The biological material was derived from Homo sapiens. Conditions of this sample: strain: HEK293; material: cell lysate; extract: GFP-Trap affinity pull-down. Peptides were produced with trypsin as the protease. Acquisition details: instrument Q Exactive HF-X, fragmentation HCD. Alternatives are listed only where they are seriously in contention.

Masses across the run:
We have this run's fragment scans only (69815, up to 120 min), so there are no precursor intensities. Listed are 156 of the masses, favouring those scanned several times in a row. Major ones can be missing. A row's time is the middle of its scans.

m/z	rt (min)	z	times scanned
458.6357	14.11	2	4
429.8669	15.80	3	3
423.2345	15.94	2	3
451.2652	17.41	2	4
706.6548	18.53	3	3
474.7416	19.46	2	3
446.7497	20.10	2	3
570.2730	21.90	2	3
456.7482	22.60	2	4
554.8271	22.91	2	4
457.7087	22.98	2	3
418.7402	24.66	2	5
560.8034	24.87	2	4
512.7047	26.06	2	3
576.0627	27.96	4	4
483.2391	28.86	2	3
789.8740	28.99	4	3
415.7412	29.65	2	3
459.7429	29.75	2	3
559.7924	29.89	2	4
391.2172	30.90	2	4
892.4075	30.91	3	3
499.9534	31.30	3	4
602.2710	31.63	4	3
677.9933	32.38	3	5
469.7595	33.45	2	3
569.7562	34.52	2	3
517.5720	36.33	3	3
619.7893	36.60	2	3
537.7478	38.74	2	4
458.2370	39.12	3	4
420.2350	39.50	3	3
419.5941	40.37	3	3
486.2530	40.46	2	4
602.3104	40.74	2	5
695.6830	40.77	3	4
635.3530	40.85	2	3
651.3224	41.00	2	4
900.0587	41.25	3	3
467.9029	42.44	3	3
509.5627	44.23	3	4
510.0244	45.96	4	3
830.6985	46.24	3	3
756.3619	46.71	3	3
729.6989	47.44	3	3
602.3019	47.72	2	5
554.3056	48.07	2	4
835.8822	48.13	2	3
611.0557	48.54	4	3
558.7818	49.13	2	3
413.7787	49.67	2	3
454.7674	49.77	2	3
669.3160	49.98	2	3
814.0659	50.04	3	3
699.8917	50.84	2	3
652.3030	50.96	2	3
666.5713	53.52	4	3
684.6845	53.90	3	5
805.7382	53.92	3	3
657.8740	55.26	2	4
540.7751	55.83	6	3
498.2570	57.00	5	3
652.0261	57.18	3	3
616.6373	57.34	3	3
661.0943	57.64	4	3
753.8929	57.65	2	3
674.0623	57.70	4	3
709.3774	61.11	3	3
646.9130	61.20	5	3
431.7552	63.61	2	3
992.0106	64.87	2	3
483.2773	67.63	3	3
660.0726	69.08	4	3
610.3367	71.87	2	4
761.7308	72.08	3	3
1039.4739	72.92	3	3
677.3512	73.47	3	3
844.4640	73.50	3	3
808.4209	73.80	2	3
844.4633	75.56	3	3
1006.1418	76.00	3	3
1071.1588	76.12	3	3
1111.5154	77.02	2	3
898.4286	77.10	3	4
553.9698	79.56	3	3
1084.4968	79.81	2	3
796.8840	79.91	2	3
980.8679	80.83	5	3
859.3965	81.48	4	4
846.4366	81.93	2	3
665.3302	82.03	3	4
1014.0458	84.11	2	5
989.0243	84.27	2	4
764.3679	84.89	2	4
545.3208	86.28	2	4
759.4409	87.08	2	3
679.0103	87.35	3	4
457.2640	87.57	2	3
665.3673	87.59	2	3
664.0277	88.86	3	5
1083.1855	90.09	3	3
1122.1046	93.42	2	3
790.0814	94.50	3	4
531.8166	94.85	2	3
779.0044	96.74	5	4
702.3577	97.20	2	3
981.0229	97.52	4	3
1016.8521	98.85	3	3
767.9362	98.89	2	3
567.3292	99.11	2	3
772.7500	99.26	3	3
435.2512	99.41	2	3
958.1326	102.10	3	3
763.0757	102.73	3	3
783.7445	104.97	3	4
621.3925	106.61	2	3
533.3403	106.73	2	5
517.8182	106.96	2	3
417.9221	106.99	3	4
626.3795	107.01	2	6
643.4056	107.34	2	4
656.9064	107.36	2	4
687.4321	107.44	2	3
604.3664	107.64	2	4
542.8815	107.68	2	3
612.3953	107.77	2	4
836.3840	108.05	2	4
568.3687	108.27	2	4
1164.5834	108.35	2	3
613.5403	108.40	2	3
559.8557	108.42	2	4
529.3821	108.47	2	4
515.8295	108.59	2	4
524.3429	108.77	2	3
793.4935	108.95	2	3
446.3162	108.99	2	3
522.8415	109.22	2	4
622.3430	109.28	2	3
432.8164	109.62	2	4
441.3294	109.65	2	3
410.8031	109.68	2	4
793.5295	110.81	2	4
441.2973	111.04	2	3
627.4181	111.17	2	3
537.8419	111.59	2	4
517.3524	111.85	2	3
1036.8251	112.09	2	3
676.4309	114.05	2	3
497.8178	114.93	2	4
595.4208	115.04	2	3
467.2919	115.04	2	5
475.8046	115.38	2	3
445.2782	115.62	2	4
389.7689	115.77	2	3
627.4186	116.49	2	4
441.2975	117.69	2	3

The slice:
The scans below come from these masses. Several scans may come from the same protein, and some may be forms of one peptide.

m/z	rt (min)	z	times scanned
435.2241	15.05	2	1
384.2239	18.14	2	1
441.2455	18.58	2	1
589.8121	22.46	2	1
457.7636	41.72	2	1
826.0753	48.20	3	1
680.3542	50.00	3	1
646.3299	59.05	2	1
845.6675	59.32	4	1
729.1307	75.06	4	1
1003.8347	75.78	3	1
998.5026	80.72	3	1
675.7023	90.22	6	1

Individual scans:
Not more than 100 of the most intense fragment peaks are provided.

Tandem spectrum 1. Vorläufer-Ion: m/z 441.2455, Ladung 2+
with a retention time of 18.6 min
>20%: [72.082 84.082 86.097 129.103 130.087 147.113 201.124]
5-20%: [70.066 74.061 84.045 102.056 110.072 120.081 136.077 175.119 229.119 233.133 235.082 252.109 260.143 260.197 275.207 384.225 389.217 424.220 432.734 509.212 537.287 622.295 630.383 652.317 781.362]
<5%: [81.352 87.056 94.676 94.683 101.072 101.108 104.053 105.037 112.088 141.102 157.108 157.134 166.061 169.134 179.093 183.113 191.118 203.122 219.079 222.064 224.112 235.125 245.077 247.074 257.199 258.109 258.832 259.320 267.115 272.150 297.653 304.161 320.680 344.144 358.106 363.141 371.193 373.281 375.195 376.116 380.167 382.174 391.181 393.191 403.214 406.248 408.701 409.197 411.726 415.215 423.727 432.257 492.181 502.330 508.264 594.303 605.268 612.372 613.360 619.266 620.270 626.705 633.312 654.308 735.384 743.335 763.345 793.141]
Sequence: NHQEILK (99%)
Matched peaks:
y1-H2O	129.10
y1	147.11
imm. L/I	86.10
imm. K-NH3	84.08
y1-NH3	130.09
b2	252.11
imm. H	110.07
y6++	384.23
b4	509.21
b2-NH3	235.08
precursor-NH3++	432.73
b5	622.30
imm. E	102.06
y2	260.20
y5	630.38
imm. E-H2O	84.05
b5-NH3	605.27
b4-NH3	492.18
a1	87.06
imm. Q	101.07
y5-NH3	613.36
b3	380.17
int(QEI)	371.19
y3	373.28
a2	224.11
b6	735.38
a5	594.30
y4	502.33
y5-H2O	612.37
imm. K	101.11
b3-NH3	363.14

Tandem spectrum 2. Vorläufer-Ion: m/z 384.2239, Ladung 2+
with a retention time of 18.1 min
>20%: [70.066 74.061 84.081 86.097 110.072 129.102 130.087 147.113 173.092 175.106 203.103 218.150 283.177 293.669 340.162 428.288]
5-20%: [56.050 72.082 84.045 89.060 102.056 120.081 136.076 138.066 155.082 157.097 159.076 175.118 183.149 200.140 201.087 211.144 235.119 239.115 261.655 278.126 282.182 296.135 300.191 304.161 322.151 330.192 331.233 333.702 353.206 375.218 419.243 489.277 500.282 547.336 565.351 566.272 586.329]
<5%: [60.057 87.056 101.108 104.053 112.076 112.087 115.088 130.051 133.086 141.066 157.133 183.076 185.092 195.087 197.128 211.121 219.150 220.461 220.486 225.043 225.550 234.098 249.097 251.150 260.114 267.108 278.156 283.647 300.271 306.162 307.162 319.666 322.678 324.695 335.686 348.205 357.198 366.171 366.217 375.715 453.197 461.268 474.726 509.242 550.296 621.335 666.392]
Sequence: not identified

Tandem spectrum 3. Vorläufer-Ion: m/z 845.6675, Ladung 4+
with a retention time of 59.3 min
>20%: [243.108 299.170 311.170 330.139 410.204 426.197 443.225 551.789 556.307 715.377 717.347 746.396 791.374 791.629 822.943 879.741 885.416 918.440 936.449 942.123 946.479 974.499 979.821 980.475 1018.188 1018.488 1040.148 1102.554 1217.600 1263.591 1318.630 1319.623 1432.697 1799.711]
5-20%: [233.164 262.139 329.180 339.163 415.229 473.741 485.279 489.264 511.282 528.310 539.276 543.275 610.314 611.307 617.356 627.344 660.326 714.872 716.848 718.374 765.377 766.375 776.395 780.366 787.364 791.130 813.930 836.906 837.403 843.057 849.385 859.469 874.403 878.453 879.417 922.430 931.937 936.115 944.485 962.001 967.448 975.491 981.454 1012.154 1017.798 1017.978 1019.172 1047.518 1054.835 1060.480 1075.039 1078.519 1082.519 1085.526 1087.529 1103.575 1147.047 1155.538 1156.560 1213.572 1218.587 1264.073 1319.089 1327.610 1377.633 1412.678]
Sequence: LSQNIAVQTDFKTADSEVNTDQDIEKNLDK (99%)
Matched peaks:
y25+++	942.12
b13-NH3++	715.38
b4	443.23
y24+++	918.44
int(QN)	243.11
y11 isotope	1319.62
int(SQN)	330.14
b3-H2O	311.17
int(NIA)	299.17
y23+++	885.42
y12	1432.70
y26+++	979.82
b5	556.31
b11	1217.60
y8	974.50
y22++	1263.59
y11	1318.63
y6	746.40
y9	1102.55
y12++ isotope	717.35
y9++	551.79
b4-NH3	426.20
y23-NH3++	1319.09
y2	262.14
y13++	766.38
y23++	1327.61
y20++	1155.54
y5	617.36
y25++	1412.68
y20-NH3++	1147.05
a5	528.31
y18++	1017.98
y17++	967.45
y4	489.26
a4	415.23
b13-H2O++	714.87
b5-NH3	539.28
y9-NH3	1085.53
y12++	716.85
b3	329.18
b29+++	1078.52
b6-NH3	610.31
y9-NH3++	543.28
y16++	931.94
b6	627.34

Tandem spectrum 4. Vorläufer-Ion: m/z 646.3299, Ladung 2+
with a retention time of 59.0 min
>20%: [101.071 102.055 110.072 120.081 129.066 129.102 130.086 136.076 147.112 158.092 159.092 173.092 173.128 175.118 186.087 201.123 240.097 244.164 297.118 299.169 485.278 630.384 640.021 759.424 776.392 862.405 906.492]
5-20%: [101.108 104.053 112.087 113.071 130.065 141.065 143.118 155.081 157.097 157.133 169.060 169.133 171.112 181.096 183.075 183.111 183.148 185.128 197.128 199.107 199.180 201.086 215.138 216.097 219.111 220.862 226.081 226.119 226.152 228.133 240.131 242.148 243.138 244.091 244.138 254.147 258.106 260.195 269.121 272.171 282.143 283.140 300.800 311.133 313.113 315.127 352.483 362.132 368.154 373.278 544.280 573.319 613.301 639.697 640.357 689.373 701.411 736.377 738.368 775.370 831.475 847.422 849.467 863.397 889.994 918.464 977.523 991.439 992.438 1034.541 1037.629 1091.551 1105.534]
Sequence: EANAFEEQLLK (99%)
Matched peaks:
y1-H2O	129.10
imm. F	120.08
y1	147.11
b3-H2O	297.12
a1	102.06
y7	906.49
imm. Q	101.07
y5	630.38
y6	759.42
a2	173.09
y1-NH3	130.09
b2	201.09
b4-H2O	368.15
b3	315.13
b2-H2O	183.08
y8	977.52
y2	260.20
y9	1091.55
y3	373.28
imm. K	101.11

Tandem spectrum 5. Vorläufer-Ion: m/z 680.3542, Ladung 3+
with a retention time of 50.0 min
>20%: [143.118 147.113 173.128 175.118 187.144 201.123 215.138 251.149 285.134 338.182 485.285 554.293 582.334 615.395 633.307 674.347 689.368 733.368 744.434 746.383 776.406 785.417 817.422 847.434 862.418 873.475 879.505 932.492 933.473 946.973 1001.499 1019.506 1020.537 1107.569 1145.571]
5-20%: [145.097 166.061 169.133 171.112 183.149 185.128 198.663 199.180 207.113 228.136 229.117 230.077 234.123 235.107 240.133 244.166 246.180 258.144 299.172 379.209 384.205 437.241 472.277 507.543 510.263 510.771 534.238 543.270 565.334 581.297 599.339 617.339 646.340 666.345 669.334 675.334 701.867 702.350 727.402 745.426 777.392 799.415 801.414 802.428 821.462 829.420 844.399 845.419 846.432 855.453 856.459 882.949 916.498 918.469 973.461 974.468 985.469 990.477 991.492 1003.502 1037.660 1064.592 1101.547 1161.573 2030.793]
Sequence: LIRGESEFSFEELRAQK (99%)
Matched peaks:
b7	785.42
y8	1020.54
y7	873.48
y4-NH3	485.29
y1	147.11
b14++	847.43
b9	1019.51
b8	932.49
y6	744.43
b16++	946.97
y5	615.40
precursor-H2O+++	674.35
b9-H2O	1001.50
y9++	554.29
y9	1107.57
y8++	510.77
b9++	510.26
y2-NH3	258.14
a2	199.18
y6-NH3	727.40
y7-NH3	856.46
b7-H2O++	384.21
y7++	437.24
y7-H2O	855.45
b15++	882.95
y8-NH3	1003.50

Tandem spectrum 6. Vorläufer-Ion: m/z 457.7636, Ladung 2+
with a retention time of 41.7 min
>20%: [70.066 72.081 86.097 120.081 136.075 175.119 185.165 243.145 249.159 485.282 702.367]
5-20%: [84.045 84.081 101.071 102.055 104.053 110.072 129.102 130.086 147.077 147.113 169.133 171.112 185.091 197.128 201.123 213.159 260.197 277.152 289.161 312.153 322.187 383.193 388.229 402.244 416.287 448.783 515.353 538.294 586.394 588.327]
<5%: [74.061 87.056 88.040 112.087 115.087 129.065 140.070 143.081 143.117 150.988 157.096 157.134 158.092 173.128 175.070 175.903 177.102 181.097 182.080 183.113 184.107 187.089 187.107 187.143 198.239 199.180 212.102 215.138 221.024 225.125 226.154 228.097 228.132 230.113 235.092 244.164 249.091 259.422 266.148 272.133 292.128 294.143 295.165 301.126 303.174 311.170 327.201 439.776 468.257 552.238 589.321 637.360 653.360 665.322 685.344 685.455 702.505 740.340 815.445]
Sequence: VINWVQR (99%)
Matched peaks:
imm. L/I	86.10
imm. V	72.08
a2	185.17
y5	702.37
y1	175.12
b2	213.16
y4	588.33
imm. Q-NH3	84.05
imm. Q	101.07
y3	402.24
b3	327.20
y6	815.45
imm. R-NH3	112.09
y5-NH3	685.34
imm. N	87.06
y1-NH3	158.09
y2	303.17

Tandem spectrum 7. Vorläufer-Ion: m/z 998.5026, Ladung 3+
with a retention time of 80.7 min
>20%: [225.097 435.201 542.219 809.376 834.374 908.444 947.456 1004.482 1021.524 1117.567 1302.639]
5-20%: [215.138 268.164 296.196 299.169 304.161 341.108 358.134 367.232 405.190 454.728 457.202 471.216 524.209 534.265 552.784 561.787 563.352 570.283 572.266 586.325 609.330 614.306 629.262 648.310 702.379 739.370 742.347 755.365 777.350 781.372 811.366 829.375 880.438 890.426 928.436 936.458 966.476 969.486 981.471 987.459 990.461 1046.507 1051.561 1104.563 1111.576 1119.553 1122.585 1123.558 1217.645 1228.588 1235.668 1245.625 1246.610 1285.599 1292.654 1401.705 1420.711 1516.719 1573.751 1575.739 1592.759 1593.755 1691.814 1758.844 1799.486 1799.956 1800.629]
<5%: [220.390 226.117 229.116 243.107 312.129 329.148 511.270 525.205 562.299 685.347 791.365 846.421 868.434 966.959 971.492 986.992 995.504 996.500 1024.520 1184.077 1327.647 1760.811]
Sequence: SHSTEPGLVLTLGQGDVGQLGLGENVMER (99%)
Matched peaks:
y9	1004.48
y7	834.37
y12	1302.64
b9	908.44
y10	1117.57
b5	542.22
b8	809.38
b10	1021.52
y3	435.20
y8	947.46
b2	225.10
b11-H2O	1104.56
y15	1573.75
b12	1235.67
y17	1758.84
y5	648.31
b5-H2O	524.21
b11-H2O++	552.78
b11	1122.59
b12-H2O	1217.65
y13	1401.71
y2	304.16
b9++	454.73
y11	1245.63
b11++	561.79
y6	777.35
b16-NH3	1575.74
int(LT)	215.14
int(PGLV)	367.23
b9-H2O	890.43
int(GQGD)	358.13
y14	1516.72
y4	534.27
y12-NH3	1285.60
y9-NH3	987.46
b12-H2O++	609.33
y11-H2O++	614.31
int(LGQ)	299.17
y18++	936.46
b8++	405.19
int(PGL)	268.16
y28+++	969.49
y11-NH3	1228.59
b3	312.13
b8-H2O	791.37
int(GQG)	243.11
y19++	986.99
b10++	511.27
b17++	846.42
b20++	995.50

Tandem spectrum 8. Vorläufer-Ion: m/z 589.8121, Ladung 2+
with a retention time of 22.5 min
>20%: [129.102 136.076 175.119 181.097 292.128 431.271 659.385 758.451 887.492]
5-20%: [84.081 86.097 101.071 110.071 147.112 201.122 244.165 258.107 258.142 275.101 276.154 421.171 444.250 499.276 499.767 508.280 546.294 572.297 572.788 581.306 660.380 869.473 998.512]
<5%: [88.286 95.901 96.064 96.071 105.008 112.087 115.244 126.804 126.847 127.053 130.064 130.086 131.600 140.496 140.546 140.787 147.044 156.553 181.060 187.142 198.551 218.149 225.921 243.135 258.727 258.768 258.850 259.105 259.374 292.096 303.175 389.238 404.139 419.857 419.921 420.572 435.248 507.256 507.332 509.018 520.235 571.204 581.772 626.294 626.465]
Sequence: YQEVLDKQR (99%)
Matched peaks:
imm. Y	136.08
y7	887.49
b2	292.13
y5	659.39
y6	758.45
y1	175.12
y3	431.27
y8-NH3++	499.77
b3	421.17
imm. L/I	86.10
y8-H2O++	499.28
b2-NH3	275.10
y4	546.29
imm. K-NH3	84.08
imm. Q	101.07
y8++	508.28
y7-H2O	869.47
y7++	444.25
int(QE)	258.11
y8-NH3	998.51
b4	520.24
y2	303.18
imm. R-NH3	112.09
y7-H2O++	435.25
b3-NH3	404.14

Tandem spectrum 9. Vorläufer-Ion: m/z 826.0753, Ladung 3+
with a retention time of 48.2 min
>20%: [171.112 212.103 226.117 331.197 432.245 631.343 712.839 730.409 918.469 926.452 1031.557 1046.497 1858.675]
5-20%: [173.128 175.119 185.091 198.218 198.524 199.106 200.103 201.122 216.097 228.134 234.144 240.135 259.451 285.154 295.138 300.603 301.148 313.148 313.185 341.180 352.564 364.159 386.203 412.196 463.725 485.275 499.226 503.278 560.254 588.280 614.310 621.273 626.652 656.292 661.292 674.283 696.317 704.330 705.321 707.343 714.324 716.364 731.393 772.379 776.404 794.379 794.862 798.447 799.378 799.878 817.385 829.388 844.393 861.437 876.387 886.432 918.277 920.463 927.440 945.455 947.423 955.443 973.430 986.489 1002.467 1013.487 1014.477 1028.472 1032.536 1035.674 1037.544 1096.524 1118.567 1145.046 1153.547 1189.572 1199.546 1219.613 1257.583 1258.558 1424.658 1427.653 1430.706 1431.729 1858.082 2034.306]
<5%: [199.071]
Sequence: VANTSSFHTTPNTSLGMVQATPSK (99%)
Matched peaks:
y3	331.20
y9	918.47
b2	171.11
y4	432.25
b10	1046.50
y7	730.41
y6	631.34
y10	1031.56
int(PN)	212.10
y11	1118.57
y8	861.44
b3	285.15
b10-H2O	1028.47
int(NT)	216.10
b9-H2O	927.44
int(VQ)	228.13
y5	503.28
y5-H2O	485.28
int(QA)	200.10
y6-NH3	614.31
int(TPN)	313.15
y14	1430.71
y2	234.14
y22++	1153.55
y3-H2O	313.19
int(TPN-H2O)	295.14
b14-H2O++	714.32
int(PS)	185.09
int(QAT)	301.15
b8	844.39
b20-NH3++	1014.48
int(SL-CO)	173.13
b4	386.20
b16-NH3++	799.88
b9	945.46
b12	1257.58
int(SL)	201.12
y21++	1096.52
y22-NH3++	1145.05
y12	1219.61
int(TP)	199.11
b7	707.34
b14-H2O	1427.65
b16-H2O++	799.38

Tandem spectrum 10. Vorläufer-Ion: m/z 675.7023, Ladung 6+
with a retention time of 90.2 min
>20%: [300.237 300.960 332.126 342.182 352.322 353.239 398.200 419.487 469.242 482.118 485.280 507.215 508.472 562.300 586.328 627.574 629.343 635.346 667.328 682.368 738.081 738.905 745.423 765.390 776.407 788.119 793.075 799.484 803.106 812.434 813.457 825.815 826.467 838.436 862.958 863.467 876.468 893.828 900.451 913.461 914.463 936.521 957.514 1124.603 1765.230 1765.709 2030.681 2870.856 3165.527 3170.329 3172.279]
Sequence: not identified

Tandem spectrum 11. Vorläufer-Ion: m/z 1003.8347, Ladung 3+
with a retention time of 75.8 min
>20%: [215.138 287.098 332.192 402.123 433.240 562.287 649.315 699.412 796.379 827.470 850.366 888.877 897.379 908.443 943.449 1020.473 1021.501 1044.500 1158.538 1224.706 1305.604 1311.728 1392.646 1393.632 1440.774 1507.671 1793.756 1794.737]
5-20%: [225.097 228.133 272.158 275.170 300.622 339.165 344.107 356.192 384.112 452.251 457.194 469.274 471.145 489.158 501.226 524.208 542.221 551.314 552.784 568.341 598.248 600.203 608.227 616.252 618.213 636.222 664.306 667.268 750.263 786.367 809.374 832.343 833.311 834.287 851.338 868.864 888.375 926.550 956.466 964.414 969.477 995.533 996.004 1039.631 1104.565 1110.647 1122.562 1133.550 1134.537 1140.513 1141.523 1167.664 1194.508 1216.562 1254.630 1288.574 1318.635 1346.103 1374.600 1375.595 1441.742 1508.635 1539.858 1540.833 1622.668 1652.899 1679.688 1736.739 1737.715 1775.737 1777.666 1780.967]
Against scan 7, this peptide measures about 16.00 Da heavier. Recurring here: that scan's b2, b5, b8, b9 and b11. Moved by the same mass: that scan's y5 to 664.31, y7 to 850.37, y9 to 1020.47, y10 to 1133.55, y12 to 1318.64.
Sequence: SHSTEPGLVLTLGQGDVGQLGLGENVM[Oxidation]ER (90%)
Matched peaks:
y9	1020.47
y7	850.37
b9	908.44
b5	542.22
y12	1318.64
y10	1133.55
b8	809.37
b2	225.10
y15-H2O++	786.37
b11	1122.56
b11-H2O++	552.78
b5-H2O	524.21
y5	664.31
y12-CH4SO	1254.63
b11-H2O	1104.57

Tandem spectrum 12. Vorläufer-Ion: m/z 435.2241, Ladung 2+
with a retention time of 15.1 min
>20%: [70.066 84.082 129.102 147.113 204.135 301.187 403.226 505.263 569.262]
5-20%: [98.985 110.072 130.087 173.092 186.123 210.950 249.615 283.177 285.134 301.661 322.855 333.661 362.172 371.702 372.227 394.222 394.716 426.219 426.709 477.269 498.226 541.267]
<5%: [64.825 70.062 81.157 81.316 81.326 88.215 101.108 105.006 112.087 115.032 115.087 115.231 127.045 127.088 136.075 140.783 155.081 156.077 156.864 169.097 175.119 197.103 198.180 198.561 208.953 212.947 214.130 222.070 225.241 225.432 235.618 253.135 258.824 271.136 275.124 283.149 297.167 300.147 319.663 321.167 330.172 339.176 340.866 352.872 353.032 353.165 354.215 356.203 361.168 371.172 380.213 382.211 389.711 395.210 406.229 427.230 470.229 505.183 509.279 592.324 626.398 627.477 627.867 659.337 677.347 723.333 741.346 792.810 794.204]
Sequence: GRM[Oxidation]HAPGK (99%)
Matched peaks:
precursor-CH4SO++	403.23
y3	301.19
b5	569.26
b5-CH4SO	505.26
y1-H2O	129.10
y1	147.11
y2	204.14
imm. K-NH3	84.08
imm. P	70.07
imm. H	110.07
a5	541.27
y3-H2O	283.18
b5++	285.13
y1-NH3	130.09
b4	498.23
y4	372.23
b6++	333.66
precursor-H2O++	426.22
b7++	362.17
precursor-NH3++	426.71
y2-H2O	186.12
b4++	249.62
b7-CH4SO	659.34
int(PG)	155.08
imm. K	101.11
b2	214.13
a4	470.23
b2-NH3	197.10
int(AP)	169.10
b3	361.17
int(PG-CO)	127.09
y4-H2O	354.22
b3-CH4SO	297.17
b7	723.33
imm. R-NH3	112.09
y5	509.28
b7-H2O++	353.17
y6-CH4SO	592.32

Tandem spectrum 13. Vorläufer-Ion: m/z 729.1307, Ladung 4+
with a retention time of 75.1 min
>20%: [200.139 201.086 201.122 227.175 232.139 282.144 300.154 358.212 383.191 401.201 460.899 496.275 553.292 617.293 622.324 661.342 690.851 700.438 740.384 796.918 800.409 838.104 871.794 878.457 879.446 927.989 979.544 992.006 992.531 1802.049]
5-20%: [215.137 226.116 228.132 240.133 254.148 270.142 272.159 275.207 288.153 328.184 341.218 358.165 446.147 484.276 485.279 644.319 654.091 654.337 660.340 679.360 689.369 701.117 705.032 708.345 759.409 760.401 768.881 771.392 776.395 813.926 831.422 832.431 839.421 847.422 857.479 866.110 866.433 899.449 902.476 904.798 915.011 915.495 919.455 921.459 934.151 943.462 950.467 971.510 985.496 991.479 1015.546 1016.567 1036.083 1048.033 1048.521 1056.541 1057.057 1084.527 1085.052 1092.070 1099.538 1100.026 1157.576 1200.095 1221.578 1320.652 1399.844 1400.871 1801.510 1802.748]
Sequence: not identified

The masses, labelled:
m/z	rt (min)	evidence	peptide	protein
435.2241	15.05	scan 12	GRM[Oxidation]HAPGK	RPS13
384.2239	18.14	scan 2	unknown	-
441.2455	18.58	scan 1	NHQEILK	RNF214 (or a close relative)
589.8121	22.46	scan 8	YQEVLDKQR	RNF214
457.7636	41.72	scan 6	VINWVQR	IVNS1ABP
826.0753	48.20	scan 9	VANTSSFHTTPNTSLGMVQATPSK	BUB1
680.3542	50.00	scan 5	LIRGESEFSFEELRAQK	BUB1
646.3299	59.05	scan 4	EANAFEEQLLK	BUB1
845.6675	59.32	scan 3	LSQNIAVQTDFKTADSEVNTDQDIEKNLDK	RNF214
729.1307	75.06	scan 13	unknown	-
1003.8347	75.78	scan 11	SHSTEPGLVLTLGQGDVGQLGLGENVM[Oxidation]ER	RCC1
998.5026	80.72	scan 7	SHSTEPGLVLTLGQGDVGQLGLGENVMER	RCC1
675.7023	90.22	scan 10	unknown	-

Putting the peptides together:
- Scans 1, 3 and 8: 3 peptides of RING finger protein 214 (RNF214, Q8ND24). These scans cover residues 199-228, 240-248 and 271-277 of its 703 residues. 1 of the peptides could also come from a close relative.
- Scans 4, 5 and 9: 3 peptides of Mitotic checkpoint serine/threonine-protein kinase BUB1 (BUB1, O43683). These scans cover residues 242-258, 280-290 and 432-455 of its 1085 residues.